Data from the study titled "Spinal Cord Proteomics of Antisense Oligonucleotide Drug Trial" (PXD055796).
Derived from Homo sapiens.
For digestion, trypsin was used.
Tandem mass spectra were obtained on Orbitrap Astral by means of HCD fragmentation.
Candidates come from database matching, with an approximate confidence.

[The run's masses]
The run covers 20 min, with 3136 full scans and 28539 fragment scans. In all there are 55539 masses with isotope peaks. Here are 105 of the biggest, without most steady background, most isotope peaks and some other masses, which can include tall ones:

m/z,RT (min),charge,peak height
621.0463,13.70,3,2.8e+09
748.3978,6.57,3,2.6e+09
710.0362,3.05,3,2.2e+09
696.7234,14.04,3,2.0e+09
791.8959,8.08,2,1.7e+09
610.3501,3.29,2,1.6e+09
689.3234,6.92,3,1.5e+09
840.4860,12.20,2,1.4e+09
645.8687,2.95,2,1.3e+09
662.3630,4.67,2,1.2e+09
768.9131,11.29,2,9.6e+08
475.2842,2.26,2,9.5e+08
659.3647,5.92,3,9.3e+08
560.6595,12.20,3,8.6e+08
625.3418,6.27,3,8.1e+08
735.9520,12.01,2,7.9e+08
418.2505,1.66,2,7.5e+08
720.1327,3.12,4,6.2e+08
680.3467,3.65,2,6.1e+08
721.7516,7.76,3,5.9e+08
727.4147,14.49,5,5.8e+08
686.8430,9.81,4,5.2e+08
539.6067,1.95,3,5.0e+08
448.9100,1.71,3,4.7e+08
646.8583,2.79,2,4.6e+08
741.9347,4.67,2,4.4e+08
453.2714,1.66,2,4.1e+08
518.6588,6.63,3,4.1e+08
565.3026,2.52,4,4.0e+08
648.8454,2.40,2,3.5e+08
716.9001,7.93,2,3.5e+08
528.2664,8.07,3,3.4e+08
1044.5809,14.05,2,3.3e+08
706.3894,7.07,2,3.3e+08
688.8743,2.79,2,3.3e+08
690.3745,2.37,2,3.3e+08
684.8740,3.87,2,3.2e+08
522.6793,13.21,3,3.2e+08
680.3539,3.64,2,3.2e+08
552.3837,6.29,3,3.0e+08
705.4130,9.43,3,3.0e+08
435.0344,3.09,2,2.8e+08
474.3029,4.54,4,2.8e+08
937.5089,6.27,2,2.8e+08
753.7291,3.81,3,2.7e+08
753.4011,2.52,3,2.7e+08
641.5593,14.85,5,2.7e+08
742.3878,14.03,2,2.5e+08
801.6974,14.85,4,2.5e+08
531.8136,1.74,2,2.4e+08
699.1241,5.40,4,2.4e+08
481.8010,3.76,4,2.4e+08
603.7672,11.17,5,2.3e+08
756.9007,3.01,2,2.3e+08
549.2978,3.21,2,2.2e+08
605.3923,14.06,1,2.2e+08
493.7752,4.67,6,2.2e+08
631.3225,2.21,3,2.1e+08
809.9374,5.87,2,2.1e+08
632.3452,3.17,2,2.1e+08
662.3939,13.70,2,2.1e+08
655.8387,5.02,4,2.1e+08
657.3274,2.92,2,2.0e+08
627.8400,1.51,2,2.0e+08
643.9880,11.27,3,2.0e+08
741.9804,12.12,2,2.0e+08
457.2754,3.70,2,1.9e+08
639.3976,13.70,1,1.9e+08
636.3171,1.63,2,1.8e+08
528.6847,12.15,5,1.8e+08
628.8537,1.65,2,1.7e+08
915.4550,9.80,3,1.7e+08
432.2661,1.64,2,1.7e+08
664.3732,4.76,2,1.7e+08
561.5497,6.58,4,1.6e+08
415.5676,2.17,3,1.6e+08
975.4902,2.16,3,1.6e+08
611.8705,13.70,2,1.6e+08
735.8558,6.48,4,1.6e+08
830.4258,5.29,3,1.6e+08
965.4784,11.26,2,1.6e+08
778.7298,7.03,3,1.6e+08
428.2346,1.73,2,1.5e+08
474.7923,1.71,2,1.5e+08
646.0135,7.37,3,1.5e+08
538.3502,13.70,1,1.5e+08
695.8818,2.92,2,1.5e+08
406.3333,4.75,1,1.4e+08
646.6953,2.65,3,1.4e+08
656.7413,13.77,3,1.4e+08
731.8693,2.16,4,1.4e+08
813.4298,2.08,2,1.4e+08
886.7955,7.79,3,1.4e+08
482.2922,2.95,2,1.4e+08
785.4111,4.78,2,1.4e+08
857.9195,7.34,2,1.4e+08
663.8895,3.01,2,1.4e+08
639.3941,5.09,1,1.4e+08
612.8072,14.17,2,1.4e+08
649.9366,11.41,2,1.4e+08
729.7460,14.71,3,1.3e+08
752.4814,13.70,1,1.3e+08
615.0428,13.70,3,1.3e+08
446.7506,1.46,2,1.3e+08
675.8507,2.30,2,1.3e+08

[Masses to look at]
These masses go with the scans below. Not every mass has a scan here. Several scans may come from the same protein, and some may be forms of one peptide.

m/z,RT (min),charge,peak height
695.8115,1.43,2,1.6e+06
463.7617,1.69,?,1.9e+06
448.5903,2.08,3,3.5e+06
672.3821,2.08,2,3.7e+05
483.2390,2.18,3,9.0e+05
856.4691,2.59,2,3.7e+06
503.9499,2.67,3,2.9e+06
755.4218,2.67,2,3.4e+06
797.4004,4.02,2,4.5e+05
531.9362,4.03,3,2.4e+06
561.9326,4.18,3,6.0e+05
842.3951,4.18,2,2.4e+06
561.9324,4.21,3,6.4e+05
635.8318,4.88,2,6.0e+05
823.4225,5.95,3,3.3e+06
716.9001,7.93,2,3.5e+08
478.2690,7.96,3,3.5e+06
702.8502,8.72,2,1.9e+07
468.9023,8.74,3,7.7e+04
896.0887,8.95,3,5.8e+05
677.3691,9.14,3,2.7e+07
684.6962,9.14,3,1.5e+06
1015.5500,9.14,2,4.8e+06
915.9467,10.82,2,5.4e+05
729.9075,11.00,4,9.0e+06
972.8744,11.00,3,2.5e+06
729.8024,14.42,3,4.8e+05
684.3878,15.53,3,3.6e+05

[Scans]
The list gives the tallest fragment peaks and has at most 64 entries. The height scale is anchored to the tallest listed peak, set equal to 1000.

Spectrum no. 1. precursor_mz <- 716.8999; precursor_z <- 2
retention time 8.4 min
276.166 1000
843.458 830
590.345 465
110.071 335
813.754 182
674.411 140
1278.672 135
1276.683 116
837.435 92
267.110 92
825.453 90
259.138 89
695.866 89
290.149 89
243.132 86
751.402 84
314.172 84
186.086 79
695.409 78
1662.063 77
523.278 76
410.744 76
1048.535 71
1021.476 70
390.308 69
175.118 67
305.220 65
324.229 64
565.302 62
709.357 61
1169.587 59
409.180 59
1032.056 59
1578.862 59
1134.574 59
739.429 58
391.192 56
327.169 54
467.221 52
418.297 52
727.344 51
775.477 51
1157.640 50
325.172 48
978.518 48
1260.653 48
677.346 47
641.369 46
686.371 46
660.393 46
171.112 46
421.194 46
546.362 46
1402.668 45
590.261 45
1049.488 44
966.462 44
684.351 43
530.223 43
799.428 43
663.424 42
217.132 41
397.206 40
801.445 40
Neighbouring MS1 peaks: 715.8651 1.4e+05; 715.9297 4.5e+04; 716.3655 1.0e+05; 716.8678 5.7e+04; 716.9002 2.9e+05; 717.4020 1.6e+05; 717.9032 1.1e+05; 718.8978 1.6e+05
Fragment annotation: 175.118 y1 +R; 276.166 y2 +T; 391.192 y3 +D; 843.458 y7; 418.297 b1 +(tmtpro)-I; 590.345 b3 +GD; 1157.640 b8; 259.138 y2-NH3; 243.132 internal LE; 324.229 internal PLL
Proposed peptide: (tmtpro)-IGDPLLEDTR
ID confidence: 95%

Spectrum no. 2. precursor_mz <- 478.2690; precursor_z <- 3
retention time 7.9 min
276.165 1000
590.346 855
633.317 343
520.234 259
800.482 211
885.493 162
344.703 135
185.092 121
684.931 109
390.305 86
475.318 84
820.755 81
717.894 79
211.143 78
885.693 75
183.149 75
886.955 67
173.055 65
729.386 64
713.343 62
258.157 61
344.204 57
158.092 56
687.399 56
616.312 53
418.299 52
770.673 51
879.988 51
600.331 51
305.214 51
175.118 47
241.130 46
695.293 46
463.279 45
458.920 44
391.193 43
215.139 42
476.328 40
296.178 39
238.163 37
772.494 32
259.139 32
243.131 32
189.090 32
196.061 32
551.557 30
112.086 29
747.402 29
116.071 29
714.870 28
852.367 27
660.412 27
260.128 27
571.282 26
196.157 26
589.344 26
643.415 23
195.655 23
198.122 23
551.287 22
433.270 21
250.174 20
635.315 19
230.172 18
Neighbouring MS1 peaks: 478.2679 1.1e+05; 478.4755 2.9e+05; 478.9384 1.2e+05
The same neutral mass as scan 1, at another charge. Shared peaks include scan 1's b1, b3, y1, y2 and y3.
Fragment annotation: 175.118 y1 +R; 276.165 y2 +T; 391.193 y3 +D; 520.234 y4 +E; 633.317 y5 +L; 418.299 b1 +(tmtpro)-I; 475.318 b2 +G; 590.346 b3 +D; 687.399 b4 +P; 800.482 b5 +L; 158.092 y1-NH3; 258.157 y2-H2O; 259.139 y2-NH3; 390.305 a1; 173.055 internal GD; 183.149 internal PL-CO; 211.143 internal PL; 215.139 internal LE-CO; 243.131 internal LE; 112.086 imm(R-NH3); 305.214 intact tag
Proposed peptide: (tmtpro)-IGDPLLEDTR
ID confidence: 99%

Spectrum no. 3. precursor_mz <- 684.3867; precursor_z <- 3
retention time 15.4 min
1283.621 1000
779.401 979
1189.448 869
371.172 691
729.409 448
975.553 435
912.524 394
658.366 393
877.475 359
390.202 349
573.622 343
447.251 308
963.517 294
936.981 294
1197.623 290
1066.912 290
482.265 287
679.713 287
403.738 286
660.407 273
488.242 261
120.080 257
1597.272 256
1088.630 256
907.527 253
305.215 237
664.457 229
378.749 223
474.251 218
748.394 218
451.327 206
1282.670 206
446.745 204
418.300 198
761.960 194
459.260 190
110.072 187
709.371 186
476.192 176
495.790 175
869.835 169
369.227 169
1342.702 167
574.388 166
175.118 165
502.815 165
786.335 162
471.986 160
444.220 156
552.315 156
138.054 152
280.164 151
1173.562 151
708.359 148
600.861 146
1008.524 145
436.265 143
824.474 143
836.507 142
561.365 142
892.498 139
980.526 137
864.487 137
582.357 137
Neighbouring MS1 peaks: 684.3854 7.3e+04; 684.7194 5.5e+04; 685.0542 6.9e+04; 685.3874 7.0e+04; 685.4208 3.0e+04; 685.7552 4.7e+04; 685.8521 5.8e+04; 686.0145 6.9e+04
Fragment annotation: 175.118 y1 +R; 658.366 y5; 729.409 y6 +A; 975.553 y8 +VF; 1088.630 y9 +I; 708.359 b4; 779.401 b5 +A; 892.498 b6 +L; 963.517 b7 +A; 864.487 a6; 371.172 internal PC(cam)I; 476.192 internal FAPC(cam); 120.080 imm(F); 305.215 intact tag
Proposed peptide: (tmtpro)-MSANALAIVFAPC(cam)ILR
ID confidence: 99%

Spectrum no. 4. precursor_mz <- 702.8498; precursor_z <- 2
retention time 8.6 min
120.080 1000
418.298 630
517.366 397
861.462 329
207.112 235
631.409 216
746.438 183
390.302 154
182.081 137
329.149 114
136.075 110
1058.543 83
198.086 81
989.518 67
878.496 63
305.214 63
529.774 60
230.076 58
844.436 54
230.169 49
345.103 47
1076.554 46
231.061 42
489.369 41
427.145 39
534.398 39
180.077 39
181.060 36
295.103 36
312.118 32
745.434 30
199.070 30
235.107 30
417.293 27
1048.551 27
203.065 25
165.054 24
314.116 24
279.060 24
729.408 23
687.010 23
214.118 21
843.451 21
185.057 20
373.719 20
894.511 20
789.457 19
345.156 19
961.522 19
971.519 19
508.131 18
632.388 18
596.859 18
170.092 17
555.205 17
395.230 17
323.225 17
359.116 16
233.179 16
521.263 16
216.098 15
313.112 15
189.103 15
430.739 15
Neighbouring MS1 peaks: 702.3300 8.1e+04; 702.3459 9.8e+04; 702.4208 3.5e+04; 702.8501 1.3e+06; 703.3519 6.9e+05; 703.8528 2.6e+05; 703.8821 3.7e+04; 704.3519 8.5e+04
Fragment annotation: 182.081 y1 +Y; 329.149 y2 +F; 418.298 b1 +(tmtpro)-I; 517.366 b2 +V; 631.409 b3 +N; 746.438 b4 +D; 861.462 b5 +D; 989.518 b6 +Q; 1076.554 b7 +S; 729.408 b4-NH3; 843.451 b5-H2O; 844.436 b5-NH3; 971.519 b6-H2O; 1058.543 b7-H2O; 390.302 a1; 489.369 a2; 961.522 a6; 1048.551 a7; 198.086 internal QS-H2O; 203.065 internal DD-CO; 207.112 internal SF-CO; 214.118 internal VN; 216.098 internal QS; 230.076 internal ND; 231.061 internal DD; 235.107 internal SF; 345.103 internal NDD; 359.116 internal DDQ; 120.080 imm(F); 136.075 imm(Y); 305.214 intact tag
Proposed peptide: (tmtpro)-IVNDDQSFY
ID confidence: 99%

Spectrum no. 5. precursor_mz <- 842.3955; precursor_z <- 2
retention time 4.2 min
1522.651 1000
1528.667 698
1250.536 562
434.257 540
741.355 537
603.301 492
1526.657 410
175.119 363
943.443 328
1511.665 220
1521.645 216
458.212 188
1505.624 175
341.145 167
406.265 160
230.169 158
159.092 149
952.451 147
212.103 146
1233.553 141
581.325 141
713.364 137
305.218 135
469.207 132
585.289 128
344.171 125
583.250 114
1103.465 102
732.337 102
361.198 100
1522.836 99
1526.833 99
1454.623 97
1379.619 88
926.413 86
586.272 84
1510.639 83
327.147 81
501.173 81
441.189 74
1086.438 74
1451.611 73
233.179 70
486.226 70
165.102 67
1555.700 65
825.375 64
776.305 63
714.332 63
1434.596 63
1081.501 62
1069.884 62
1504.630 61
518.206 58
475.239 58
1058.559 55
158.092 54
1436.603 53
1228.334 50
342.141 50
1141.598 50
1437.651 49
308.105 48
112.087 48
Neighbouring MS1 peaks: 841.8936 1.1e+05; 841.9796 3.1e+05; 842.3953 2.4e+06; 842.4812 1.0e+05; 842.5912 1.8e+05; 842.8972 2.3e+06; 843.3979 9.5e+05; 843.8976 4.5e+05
Fragment annotation: 175.119 y1 +R; 361.198 y2 +W; 475.239 y3 +N; 603.301 y4 +Q; 732.337 y5 +E; 943.443 y7 +PN; 1103.465 y8 +C(cam); 1250.536 y9 +F; 434.257 b1 +(tmtpro)-E; 581.325 b2 +F; 741.355 b3 +C(cam); 952.451 b5 +PN; 1081.501 b6 +E; 158.092 y1-NH3; 344.171 y2-NH3; 458.212 y3-NH3; 585.289 y4-H2O; 586.272 y4-NH3; 714.332 y5-H2O; 926.413 y7-NH3; 1086.438 y8-NH3; 406.265 a1; 713.364 a3; 212.103 internal PN; 308.105 internal FC(cam); 341.145 internal PNE; 469.207 internal PNEQ; 501.173 internal C(cam)PNE; 583.250 internal PNEQN; 112.087 imm(R-NH3); 159.092 imm(W)
Proposed peptide: (tmtpro)-EFC(cam)PNEQNWR
ID confidence: 99%

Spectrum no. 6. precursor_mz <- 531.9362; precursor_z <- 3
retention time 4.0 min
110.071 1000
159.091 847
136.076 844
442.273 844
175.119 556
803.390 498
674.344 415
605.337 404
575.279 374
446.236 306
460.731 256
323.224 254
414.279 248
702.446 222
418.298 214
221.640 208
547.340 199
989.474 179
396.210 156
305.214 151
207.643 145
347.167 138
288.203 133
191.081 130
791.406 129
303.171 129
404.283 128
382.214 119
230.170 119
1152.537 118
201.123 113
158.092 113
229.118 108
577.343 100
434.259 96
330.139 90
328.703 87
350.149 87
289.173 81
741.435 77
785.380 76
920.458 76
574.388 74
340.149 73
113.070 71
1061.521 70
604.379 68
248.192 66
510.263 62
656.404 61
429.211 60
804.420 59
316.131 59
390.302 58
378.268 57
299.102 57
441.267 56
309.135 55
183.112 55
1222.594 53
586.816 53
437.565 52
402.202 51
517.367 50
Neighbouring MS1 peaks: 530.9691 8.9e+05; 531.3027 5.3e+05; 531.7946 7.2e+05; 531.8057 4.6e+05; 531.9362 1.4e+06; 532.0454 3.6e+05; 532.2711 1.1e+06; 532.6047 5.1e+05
Fragment annotation: 175.119 y1 +R; 347.167 y3 +GD; 446.236 y4 +V; 575.279 y5 +E; 674.344 y6 +V; 803.390 y7 +E; 402.202 y7^2; 989.474 y8 +W; 1152.537 y9 +Y; 442.273 b1 +(tmtpro)-H; 221.640 b1^2; 605.337 b2 +Y; 303.171 b2^2; 791.406 b3 +W; 396.210 b3^2; 920.458 b4 +E; 460.731 b4^2; 510.263 b5^2 +V; 158.092 y1-NH3; 330.139 y3-NH3; 429.211 y4-NH3; 785.380 y7-H2O; 414.279 a1; 577.343 a2; 201.123 internal EV-CO; 229.118 internal EV; 316.131 internal WE; 350.149 internal YW; 110.071 imm(H); 136.076 imm(Y); 159.091 imm(W); 305.214 intact tag
Proposed peptide: (tmtpro)-HYWEVEVGDR
ID confidence: 99%

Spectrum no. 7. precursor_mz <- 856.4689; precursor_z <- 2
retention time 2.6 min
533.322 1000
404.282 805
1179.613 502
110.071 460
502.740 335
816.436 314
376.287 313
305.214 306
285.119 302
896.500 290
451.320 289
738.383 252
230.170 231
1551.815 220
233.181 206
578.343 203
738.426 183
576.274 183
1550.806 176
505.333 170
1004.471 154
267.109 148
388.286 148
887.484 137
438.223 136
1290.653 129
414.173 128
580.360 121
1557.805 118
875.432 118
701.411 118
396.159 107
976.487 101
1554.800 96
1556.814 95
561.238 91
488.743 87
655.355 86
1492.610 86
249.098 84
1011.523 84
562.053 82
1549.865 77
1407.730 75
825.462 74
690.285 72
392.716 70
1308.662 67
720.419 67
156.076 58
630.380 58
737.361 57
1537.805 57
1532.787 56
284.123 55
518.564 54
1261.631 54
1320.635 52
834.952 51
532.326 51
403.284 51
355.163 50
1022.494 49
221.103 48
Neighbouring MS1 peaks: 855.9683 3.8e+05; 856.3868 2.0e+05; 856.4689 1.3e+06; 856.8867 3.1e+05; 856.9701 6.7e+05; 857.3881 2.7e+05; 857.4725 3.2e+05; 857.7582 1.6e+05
Fragment annotation: 451.320 y1 +K(tmtpro); 580.360 y2 +E; 738.426 y4 +GT; 825.462 y5 +S; 896.500 y6 +A; 1011.523 y7 +D; 1179.613 y9 +PA; 1308.662 y10 +E; 404.282 b1 +(tmtpro)-V; 533.322 b2 +E; 630.380 b3 +P; 701.411 b4 +A; 816.436 b5 +D; 887.484 b6 +A; 1261.631 b10; 720.419 y4-H2O; 1290.653 y10-H2O; 376.287 a1; 505.333 a2; 284.123 internal PAD; 355.163 internal PADA; 305.214 intact tag
Proposed peptide: (tmtpro)-VEPADASGTEK(tmtpro)
ID confidence: 99%

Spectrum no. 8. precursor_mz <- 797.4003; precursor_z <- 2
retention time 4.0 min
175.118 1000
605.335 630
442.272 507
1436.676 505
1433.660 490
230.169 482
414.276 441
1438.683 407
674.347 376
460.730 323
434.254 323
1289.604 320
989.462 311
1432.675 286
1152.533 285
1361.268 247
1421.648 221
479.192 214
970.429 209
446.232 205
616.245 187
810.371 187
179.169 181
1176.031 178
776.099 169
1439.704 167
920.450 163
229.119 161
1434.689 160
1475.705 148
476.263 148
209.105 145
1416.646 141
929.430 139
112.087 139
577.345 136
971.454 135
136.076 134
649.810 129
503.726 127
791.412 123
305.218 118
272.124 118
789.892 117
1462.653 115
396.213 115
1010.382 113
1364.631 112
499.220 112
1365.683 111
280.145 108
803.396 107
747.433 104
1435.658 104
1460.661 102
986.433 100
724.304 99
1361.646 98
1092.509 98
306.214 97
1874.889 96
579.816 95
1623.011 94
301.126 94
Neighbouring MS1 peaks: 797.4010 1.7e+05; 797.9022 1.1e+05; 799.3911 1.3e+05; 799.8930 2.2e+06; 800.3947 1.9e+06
Same neutral mass as scan 6, at another charge and at about the same time. Shared peaks include scan 6's b3, b4, y1, y4, y6, y7, y8 and y9.
Fragment annotation: 175.118 y1 +R; 446.232 y4 +VGD; 674.347 y6 +VE; 803.396 y7 +E; 989.462 y8 +W; 1152.533 y9 +Y; 442.272 b1 +(tmtpro)-H; 605.335 b2 +Y; 791.412 b3 +W; 920.450 b4 +E; 971.454 y8-H2O; 414.276 a1; 577.345 a2; 272.124 internal VGD; 479.192 internal YWE; 112.087 imm(R-NH3); 136.076 imm(Y)
Proposed peptide: (tmtpro)-HYWEVEVGDR
ID confidence: 99%

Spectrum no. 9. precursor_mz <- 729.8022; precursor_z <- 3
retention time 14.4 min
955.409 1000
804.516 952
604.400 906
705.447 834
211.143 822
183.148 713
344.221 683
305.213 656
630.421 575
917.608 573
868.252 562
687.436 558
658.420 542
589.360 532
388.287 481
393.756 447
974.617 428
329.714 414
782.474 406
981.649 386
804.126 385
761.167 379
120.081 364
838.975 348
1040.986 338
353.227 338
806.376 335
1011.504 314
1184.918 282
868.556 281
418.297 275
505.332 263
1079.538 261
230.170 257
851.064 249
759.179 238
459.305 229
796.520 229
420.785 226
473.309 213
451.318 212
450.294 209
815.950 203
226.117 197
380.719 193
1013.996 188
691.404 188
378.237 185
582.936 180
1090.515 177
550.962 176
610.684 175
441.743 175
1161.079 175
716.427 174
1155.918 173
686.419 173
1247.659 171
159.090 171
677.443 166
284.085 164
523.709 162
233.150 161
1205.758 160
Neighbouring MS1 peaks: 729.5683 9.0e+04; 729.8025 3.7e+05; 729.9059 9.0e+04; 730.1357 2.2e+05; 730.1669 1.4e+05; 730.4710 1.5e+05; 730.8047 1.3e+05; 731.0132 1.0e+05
Fragment annotation: 233.150 y2 +IT; 505.332 b2 +(tmtpro)-SL; 604.400 b3 +V; 705.447 b4 +T; 804.516 b5 +V; 917.608 b6 +L; 974.617 b7 +G; 687.436 b4-H2O; 658.420 internal PQK(tmtpro); 868.556 internal PQK(tmtpro)PI; 981.649 internal PQK(tmtpro)PII; 305.213 intact tag
Proposed peptide: (tmtpro)-SLVTVLGIPQK(tmtpro)PIIT
ID confidence: 98%

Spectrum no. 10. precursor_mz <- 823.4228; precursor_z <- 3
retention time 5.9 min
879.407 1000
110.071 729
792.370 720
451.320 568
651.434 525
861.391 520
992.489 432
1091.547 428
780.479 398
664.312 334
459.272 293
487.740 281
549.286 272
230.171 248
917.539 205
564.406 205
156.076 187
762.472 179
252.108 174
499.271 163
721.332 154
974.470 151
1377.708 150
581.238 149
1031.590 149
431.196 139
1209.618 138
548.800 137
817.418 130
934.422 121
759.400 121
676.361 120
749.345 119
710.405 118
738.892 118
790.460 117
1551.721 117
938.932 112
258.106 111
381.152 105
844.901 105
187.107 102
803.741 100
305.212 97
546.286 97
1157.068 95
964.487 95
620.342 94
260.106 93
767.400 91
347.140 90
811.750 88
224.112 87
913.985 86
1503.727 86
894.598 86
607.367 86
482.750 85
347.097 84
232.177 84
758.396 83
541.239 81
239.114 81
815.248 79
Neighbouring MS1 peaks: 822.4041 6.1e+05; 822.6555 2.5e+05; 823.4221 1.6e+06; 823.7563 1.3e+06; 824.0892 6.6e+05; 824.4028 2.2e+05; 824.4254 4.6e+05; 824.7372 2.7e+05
Fragment annotation: 451.320 y1 +K(tmtpro); 564.406 y2 +L; 651.434 y3 +S; 780.479 y4 +E; 917.539 y5 +H; 459.272 y5^2; 1031.590 y6 +N; 1377.708 y9 +C(cam)SV; 738.892 y10^2 +V; 549.286 b2 +(tmtpro)-ED; 664.312 b3 +D; 721.332 b4 +G; 792.370 b5 +A; 879.407 b6 +S; 992.489 b7 +I; 1091.547 b8 +V; 1551.721 b12; 844.901 b13^2 +H; 762.472 y4-H2O; 861.391 b6-H2O; 974.470 b7-H2O; 964.487 a7; 817.418 precursor-H2O^3; 187.107 internal SV; 224.112 internal NH-CO; 252.108 internal NH; 260.106 internal VC(cam); 347.140 internal VC(cam)S; 381.152 internal NHE; 110.071 imm(H); 305.212 intact tag
Proposed peptide: (tmtpro)-EDDGASIVC(cam)SVNHESLK(tmtpro)
ID confidence: 99%

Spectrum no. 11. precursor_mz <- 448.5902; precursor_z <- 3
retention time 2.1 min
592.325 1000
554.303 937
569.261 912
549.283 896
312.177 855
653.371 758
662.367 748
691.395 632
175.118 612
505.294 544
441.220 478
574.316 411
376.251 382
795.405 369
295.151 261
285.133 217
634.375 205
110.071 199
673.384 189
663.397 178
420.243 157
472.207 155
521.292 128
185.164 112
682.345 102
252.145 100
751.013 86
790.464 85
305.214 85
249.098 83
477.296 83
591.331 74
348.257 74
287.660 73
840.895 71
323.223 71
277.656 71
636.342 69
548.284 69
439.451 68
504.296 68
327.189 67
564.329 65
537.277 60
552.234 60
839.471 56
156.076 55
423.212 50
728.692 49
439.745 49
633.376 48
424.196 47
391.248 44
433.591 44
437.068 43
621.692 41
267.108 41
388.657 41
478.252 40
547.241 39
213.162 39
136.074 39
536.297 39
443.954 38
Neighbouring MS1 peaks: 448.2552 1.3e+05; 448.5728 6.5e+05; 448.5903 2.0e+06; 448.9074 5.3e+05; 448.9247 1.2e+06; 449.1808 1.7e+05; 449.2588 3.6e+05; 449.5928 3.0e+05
Fragment annotation: 175.118 y1 +R; 312.177 y2 +H; 441.220 y3 +E; 554.303 y4 +L; 277.656 y4^2; 653.371 y5 +V; 327.189 y5^2; 839.471 y7 +SV; 420.243 y7^2; 376.251 b1 +(tmtpro)-A; 505.294 b2 +E; 592.325 b3 +S; 691.395 b4 +V; 790.464 b5 +V; 295.151 y2-NH3; 423.212 y3-H2O; 424.196 y3-NH3; 536.297 y4-H2O; 537.277 y4-NH3; 636.342 y5-NH3; 574.316 b3-H2O; 673.384 b4-H2O; 348.257 a1; 477.296 a2; 564.329 a3; 663.397 a4; 249.098 internal EH-H2O; 267.108 internal EH; 110.071 imm(H); 305.214 intact tag
Proposed peptide: (tmtpro)-AESVVLEHR
ID confidence: 99%

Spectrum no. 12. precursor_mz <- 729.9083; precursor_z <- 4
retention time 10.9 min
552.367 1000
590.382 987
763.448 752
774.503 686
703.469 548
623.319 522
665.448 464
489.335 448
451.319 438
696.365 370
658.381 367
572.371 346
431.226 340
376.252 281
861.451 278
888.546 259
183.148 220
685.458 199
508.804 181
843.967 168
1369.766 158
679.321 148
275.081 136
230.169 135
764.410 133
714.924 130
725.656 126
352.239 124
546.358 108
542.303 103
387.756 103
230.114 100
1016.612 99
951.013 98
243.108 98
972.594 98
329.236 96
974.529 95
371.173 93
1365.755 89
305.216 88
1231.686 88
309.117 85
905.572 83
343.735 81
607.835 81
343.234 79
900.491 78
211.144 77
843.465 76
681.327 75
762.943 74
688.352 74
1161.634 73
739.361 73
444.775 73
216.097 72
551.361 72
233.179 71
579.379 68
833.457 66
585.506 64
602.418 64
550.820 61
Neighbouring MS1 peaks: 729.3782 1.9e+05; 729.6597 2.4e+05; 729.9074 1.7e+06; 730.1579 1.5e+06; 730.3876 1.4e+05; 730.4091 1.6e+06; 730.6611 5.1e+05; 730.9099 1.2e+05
Fragment annotation: 451.319 y1 +K(tmtpro); 658.381 y8^2; 714.924 y9^2 +L; 763.448 y10^2 +P; 843.465 y11^2 +C(cam); 900.491 y12^2 +N; 951.013 y13^2 +T; 376.252 b1 +(tmtpro)-A; 489.335 b2 +I; 590.382 b3 +T; 703.469 b4 +I; 774.503 b5 +A; 888.546 b6 +N; 1016.612 b7 +Q; 1231.686 b9 +TN; 572.371 b3-H2O; 685.458 b4-H2O; 725.656 precursor-NH3^4; 183.148 internal PL-CO; 211.144 internal PL; 216.097 internal TN; 230.114 internal QT; 243.108 internal NQ; 275.081 internal NC(cam); 371.173 internal C(cam)PL; 305.216 intact tag
Proposed peptide: (tmtpro)-AITIANQTNC(cam)PLYITK(ac)VMSK(tmtpro)
ID confidence: 99%

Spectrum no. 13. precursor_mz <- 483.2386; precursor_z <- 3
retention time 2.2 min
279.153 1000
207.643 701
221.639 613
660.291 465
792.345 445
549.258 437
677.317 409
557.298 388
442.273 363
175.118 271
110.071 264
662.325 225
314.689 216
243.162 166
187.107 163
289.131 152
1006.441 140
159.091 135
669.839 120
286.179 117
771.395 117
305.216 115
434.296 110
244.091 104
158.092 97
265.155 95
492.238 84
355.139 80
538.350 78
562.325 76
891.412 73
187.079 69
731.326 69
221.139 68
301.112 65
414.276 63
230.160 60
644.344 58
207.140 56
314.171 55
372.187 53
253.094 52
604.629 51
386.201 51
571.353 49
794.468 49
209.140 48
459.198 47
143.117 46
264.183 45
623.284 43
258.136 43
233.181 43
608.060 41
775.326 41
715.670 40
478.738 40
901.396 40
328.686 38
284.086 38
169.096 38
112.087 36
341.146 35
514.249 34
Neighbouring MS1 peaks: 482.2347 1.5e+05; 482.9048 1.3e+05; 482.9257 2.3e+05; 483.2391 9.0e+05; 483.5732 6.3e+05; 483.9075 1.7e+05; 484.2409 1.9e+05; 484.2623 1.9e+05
Fragment annotation: 175.118 y1 +R; 492.238 y3 +WM; 549.258 y4 +G; 677.317 y5 +Q; 792.345 y6 +D; 891.412 y7 +V; 1006.441 y8 +D; 442.273 b1 +(tmtpro)-H; 221.639 b1^2; 557.298 b2 +D; 279.153 b2^2; 328.686 b3^2 +V; 771.395 b4 +D; 386.201 b4^2; 478.738 b6^2 +QG; 158.092 y1-NH3; 289.131 y2-NH3; 660.291 y5-NH3; 414.276 a1; 244.091 internal DQ; 301.112 internal DQG; 110.071 imm(H); 112.087 imm(R-NH3); 159.091 imm(W); 305.216 intact tag
Proposed peptide: (tmtpro)-HDVDQGWMR
ID confidence: 99%

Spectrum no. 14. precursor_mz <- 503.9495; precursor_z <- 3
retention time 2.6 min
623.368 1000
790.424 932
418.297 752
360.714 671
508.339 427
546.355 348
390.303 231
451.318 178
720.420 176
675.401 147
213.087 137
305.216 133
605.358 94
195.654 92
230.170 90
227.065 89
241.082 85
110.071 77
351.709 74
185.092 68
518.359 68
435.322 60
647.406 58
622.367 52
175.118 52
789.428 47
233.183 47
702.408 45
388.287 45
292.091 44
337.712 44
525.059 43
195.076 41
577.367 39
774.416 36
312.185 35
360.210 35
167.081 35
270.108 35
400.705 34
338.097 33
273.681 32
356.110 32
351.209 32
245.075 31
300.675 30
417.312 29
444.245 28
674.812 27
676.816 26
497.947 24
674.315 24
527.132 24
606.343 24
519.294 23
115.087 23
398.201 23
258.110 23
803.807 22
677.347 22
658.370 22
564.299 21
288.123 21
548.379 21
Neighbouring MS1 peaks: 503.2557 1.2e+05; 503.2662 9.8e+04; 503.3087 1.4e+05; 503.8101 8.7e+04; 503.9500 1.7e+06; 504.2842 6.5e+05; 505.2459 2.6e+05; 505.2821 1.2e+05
Fragment annotation: 451.318 y1 +K(tmtpro); 508.339 y2 +G; 623.368 y3 +N(deam); 312.185 y3^2; 720.420 y4 +P; 360.714 y4^2; 418.297 b1 +(tmtpro)-I; 546.355 b2 +Q; 675.401 b3 +E; 790.424 b4 +D; 605.358 y3-H2O; 606.343 y3-NH3; 702.408 y4-H2O; 658.370 b3-NH3; 390.303 a1; 518.359 a2; 647.406 a3; 497.947 precursor-H2O^3; 185.092 internal DP-CO; 213.087 internal DP; 227.065 internal ED-H2O; 245.075 internal ED; 258.110 internal QE; 270.108 internal PN(deam)G; 305.216 intact tag
Proposed peptide: (tmtpro)-IQEDPN(deam)GK(tmtpro)
ID confidence: 99%

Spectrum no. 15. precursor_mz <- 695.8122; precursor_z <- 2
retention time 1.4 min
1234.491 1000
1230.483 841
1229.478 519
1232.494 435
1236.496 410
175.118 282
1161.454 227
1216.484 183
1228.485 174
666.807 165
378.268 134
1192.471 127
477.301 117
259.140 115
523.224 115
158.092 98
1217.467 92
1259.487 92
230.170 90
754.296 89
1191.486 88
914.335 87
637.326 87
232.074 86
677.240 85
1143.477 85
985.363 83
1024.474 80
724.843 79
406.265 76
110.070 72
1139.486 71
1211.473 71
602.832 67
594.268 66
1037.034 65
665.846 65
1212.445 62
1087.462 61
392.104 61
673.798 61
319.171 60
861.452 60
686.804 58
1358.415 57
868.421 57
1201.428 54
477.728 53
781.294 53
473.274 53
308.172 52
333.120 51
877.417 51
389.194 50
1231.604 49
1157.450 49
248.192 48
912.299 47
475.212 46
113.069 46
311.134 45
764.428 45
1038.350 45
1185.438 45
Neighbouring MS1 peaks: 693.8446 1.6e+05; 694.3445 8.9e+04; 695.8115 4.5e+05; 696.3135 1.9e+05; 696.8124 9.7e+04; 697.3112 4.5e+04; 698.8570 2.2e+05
Fragment annotation: 175.118 y1 +R; 523.224 y4 +SC(cam)T; 594.268 y5 +A; 754.296 y6 +C(cam); 914.335 y7 +C(cam); 985.363 y8 +A; 406.265 b1 +(tmtpro)-T; 477.301 b2 +A; 637.326 b3 +C(cam); 158.092 y1-NH3; 259.140 y2-NH3; 378.268 a1; 686.804 precursor-H2O^2
Proposed peptide: (tmtpro)-TAC(cam)C(cam)ASC(cam)TR
ID confidence: 99%

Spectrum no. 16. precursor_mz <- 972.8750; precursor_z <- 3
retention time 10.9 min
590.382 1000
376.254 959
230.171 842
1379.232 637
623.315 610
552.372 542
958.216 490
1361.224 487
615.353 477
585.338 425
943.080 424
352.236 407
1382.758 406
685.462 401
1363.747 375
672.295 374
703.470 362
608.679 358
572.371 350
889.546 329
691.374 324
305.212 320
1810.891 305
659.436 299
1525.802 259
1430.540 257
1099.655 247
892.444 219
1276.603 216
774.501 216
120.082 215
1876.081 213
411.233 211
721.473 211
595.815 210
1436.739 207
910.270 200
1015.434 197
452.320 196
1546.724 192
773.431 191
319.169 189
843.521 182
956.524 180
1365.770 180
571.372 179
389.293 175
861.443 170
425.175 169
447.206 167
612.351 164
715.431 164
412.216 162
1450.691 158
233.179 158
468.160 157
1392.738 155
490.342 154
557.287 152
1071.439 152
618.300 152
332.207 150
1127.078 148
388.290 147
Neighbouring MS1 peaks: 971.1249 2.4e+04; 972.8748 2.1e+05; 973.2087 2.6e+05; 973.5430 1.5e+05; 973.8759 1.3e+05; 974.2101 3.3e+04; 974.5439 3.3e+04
Fragment annotation: 376.254 b1 +(tmtpro)-A; 590.382 b3 +IT; 703.470 b4 +I; 774.501 b5 +A; 572.371 b3-H2O; 685.462 b4-H2O; 1099.655 b8-H2O; 305.212 intact tag
Proposed peptide: (tmtpro)-AITIANQTNC(cam)PLYITK(ac)VMSK(tmtpro)
ID confidence: 25%
Close rivals: anything else [75%]

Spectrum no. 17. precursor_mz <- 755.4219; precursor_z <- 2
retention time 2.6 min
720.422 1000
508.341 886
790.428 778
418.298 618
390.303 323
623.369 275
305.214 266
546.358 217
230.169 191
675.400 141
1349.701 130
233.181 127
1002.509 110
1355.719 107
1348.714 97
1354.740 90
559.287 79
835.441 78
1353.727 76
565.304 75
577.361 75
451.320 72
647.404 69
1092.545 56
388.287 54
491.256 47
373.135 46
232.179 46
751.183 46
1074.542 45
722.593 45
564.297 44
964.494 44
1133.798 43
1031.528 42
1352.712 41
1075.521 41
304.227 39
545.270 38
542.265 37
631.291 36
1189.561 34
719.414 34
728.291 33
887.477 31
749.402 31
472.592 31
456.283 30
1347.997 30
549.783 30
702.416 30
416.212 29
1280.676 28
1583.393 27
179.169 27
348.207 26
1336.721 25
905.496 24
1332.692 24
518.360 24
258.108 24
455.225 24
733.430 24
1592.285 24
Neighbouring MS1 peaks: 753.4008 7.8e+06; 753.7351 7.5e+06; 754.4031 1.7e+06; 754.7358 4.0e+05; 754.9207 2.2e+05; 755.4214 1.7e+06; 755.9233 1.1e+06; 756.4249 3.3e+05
The same neutral mass as scan 14, at another charge and at about the same time. The peaks in common include that scan's b1, b2, b3, b4, y1, y2, y3 and y4.
Fragment annotation: 451.320 y1 +K(tmtpro); 508.341 y2 +G; 623.369 y3 +N(deam); 720.422 y4 +P; 835.441 y5 +D; 964.494 y6 +E; 1092.545 y7 +Q; 418.298 b1 +(tmtpro)-I; 546.358 b2 +Q; 675.400 b3 +E; 790.428 b4 +D; 887.477 b5 +P; 1002.509 b6 +N(deam); 1074.542 y7-H2O; 1075.521 y7-NH3; 390.303 a1; 518.360 a2; 647.404 a3; 258.108 internal QE; 373.135 internal QED; 305.214 intact tag
Proposed peptide: (tmtpro)-IQEDPN(deam)GK(tmtpro)
ID confidence: 99%

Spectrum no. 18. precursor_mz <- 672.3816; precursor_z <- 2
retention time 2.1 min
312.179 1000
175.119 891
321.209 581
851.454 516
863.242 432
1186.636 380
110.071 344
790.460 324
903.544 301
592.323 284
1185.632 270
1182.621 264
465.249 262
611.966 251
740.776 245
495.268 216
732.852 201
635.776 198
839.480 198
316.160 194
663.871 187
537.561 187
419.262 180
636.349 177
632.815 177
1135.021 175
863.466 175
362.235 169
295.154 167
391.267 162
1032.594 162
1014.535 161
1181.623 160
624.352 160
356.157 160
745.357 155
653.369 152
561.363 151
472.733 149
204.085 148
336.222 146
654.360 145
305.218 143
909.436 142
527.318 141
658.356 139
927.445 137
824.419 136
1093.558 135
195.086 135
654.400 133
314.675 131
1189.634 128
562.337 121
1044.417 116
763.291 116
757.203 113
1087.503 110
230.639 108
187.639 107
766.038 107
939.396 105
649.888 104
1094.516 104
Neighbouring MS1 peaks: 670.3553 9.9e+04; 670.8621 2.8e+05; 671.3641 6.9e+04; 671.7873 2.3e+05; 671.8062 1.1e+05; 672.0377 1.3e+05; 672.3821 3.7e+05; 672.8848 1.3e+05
The same neutral mass as scan 11, in a different charge state and at about the same time. Recurring here: scan 11's b3, b5, y1, y2, y5 and y7.
Fragment annotation: 175.119 y1 +R; 312.179 y2 +H; 653.369 y5 +VLE; 839.480 y7 +SV; 592.323 b3 +(tmtpro)-AES; 790.460 b5 +VV; 903.544 b6 +L; 1032.594 b7 +E; 295.154 y2-NH3; 636.349 y5-NH3; 663.871 precursor-NH3^2; 110.071 imm(H)
Proposed peptide: (tmtpro)-AESVVLEHR
ID confidence: 99%

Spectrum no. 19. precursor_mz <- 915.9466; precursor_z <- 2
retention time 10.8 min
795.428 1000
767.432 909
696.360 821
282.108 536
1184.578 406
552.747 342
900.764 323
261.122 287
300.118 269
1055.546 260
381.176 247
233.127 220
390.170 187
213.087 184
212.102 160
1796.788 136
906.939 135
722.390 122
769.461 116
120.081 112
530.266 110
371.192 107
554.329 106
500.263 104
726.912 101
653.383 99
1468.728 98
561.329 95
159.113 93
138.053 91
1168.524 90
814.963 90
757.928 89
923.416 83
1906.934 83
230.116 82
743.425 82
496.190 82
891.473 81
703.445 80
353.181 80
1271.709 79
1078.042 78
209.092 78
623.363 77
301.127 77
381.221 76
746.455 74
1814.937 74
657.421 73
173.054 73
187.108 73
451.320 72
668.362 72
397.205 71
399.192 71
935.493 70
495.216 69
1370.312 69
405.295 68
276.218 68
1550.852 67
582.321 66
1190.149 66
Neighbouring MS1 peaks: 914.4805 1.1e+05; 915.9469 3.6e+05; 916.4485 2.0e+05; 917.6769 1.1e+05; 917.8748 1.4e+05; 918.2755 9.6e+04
Fragment annotation: 582.321 b2 +(tmtpro)-NY; 696.360 b3 +N; 795.428 b4 +V; 1055.546 b6 +PY; 1184.578 b7 +E; 554.329 a2; 668.362 a3; 767.432 a4; 906.939 precursor-H2O^2; 282.108 internal PDS-H2O; 300.118 internal PDS
Proposed peptide: (tmtpro)-NYNVPYEPDSVVM
ID confidence: 50%
Close rivals: anything else [50%]

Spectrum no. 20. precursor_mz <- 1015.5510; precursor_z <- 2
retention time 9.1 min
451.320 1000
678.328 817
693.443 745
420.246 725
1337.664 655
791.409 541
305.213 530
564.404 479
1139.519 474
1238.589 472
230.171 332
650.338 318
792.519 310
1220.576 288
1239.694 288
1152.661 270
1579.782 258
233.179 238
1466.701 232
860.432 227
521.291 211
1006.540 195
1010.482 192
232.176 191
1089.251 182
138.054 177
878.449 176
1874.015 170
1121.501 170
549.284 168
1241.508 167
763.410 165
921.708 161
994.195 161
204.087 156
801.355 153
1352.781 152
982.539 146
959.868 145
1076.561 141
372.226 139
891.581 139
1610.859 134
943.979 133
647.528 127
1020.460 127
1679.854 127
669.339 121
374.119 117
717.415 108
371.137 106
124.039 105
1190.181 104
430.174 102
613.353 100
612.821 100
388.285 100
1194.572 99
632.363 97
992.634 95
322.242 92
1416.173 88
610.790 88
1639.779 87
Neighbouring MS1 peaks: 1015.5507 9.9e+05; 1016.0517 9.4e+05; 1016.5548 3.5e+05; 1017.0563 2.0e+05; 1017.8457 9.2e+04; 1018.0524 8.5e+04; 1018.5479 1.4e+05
Fragment annotation: 451.320 y1 +K(tmtpro); 564.404 y2 +L; 693.443 y3 +E; 792.519 y4 +V; 891.581 y5 +V; 992.634 y6 +T; 1152.661 y7 +C(cam); 1239.694 y8 +S; 1352.781 y9 +L; 1610.859 y11 +EE; 420.246 b1 +(tmtpro)-D; 549.284 b2 +E; 678.328 b3 +E; 791.409 b4 +L; 878.449 b5 +S; 1139.519 b7 +C(cam)T; 1238.589 b8 +V; 1337.664 b9 +V; 1466.701 b10 +E; 1579.782 b11 +L; 860.432 b5-H2O; 1020.460 b6-H2O; 1121.501 b7-H2O; 1220.576 b8-H2O; 521.291 a2; 650.338 a3; 1006.540 precursor-H2O^2; 305.213 intact tag
Proposed peptide: (tmtpro)-DEELSC(cam)TVVELK(tmtpro)
ID confidence: 99%

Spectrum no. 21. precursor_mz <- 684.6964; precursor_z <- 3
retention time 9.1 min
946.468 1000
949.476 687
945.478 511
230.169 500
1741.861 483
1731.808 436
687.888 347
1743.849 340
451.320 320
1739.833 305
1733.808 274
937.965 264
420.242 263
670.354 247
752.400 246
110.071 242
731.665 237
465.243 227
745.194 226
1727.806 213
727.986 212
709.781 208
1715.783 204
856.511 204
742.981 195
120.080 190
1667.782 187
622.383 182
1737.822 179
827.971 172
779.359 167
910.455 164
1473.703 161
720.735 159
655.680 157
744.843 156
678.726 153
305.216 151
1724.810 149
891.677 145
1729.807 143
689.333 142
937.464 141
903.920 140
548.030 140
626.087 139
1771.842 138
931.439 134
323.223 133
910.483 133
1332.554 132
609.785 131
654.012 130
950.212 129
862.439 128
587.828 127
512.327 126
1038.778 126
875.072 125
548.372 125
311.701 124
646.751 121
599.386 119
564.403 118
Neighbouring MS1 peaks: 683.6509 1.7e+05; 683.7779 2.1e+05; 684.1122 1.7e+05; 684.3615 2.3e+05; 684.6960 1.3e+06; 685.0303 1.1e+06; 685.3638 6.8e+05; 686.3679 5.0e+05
Fragment annotation: 451.320 y1 +K(tmtpro); 564.403 y2 +L; 587.828 y7^2; 687.888 y9^2 +LS; 752.400 y10^2 +E; 420.242 b1 +(tmtpro)-D; 305.216 intact tag
Proposed peptide: (tmtpro)-DEELSC(cam)TVVELK(tmtpro) with a sodium ion in place of a proton (+21.982 Da); the site is not settled
ID confidence: 40%
Close rivals: anything else [60%]

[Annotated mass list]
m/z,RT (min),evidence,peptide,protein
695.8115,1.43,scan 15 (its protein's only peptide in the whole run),(tmtpro)-TAC(cam)C(cam)ASC(cam)TR,THSD4 (rests on one peptide)
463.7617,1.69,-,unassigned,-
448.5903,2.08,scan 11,(tmtpro)-AESVVLEHR,CHID1
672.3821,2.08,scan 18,(tmtpro)-AESVVLEHR,CHID1
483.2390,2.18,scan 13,(tmtpro)-HDVDQGWMR,CHID1
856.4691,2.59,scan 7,(tmtpro)-VEPADASGTEK(tmtpro),ALDH9A1
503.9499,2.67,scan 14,(tmtpro)-IQEDPN(deam)GK(tmtpro),CADM3
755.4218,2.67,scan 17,(tmtpro)-IQEDPN(deam)GK(tmtpro),CADM3
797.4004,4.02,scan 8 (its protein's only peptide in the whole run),(tmtpro)-HYWEVEVGDR,TRIM68 (or a close relative) (rests on one peptide)
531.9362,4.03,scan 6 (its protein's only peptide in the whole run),(tmtpro)-HYWEVEVGDR,TRIM68 (or a close relative) (rests on one peptide)
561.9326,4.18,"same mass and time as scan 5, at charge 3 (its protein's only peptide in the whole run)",(tmtpro)-EFC(cam)PNEQNWR,DNAJA4 (rests on one peptide)
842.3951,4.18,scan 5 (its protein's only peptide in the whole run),(tmtpro)-EFC(cam)PNEQNWR,DNAJA4 (rests on one peptide)
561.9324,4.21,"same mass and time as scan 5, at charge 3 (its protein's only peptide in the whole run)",(tmtpro)-EFC(cam)PNEQNWR,DNAJA4 (rests on one peptide)
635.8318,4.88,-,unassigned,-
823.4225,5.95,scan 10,(tmtpro)-EDDGASIVC(cam)SVNHESLK(tmtpro),CADM3
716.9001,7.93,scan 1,(tmtpro)-IGDPLLEDTR,ALDH9A1
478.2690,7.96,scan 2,(tmtpro)-IGDPLLEDTR,ALDH9A1
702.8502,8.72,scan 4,(tmtpro)-IVNDDQSFY,DPYSL2 (or a close relative)
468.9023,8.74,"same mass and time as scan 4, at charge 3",(tmtpro)-IVNDDQSFY,DPYSL2 (or a close relative)
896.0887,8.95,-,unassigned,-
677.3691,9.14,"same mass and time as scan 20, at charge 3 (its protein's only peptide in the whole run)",(tmtpro)-DEELSC(cam)TVVELK(tmtpro),SERPINA3 (rests on one peptide)
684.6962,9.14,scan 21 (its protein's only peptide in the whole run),"(tmtpro)-DEELSC(cam)TVVELK(tmtpro) plus a sodium ion in place of a proton (+21.982 Da), site not determined (only a guess)","SERPINA3, if the peptide is right (rests on one peptide)"
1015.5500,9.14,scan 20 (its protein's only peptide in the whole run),(tmtpro)-DEELSC(cam)TVVELK(tmtpro),SERPINA3 (rests on one peptide)
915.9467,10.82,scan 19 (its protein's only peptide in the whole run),(tmtpro)-NYNVPYEPDSVVM (uncertain),"IST1, if the peptide is right (rests on one peptide)"
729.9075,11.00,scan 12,(tmtpro)-AITIANQTNC(cam)PLYITK(ac)VMSK(tmtpro),DPYSL2
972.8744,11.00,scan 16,(tmtpro)-AITIANQTNC(cam)PLYITK(ac)VMSK(tmtpro) (only a guess),"DPYSL2, if the peptide is right"
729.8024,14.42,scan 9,(tmtpro)-SLVTVLGIPQK(tmtpro)PIIT,CADM3
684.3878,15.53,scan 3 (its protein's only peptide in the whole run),(tmtpro)-MSANALAIVFAPC(cam)ILR,MYO9A (rests on one peptide)

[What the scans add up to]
- Scans 1, 2 and 7: 2 peptides of 4-trimethylaminobutyraldehyde dehydrogenase (ALDH9A1, P49189). These scans cover residues 20-30 and 317-326 of its 494 residues.
- Scans 4 and 12: 2 peptides of Dihydropyrimidinase-related protein 2 (DPYSL2, Q16555). These scans cover residues 24-32 and 239-258 of its 572 residues. 1 of the peptides could also come from a close relative. Scan 16 may belong here too.
- Scans 9, 10, 14 and 17: 3 peptides of Cell adhesion molecule 3 (CADM3, Q8N126). These scans cover residues 122-136, 179-186 and 201-217 of its 398 residues.
- Scans 11, 13 and 18: 2 peptides of Chitinase domain-containing protein 1 (CHID1, Q9BWS9). These scans cover residues 57-65 and 127-135 of its 393 residues.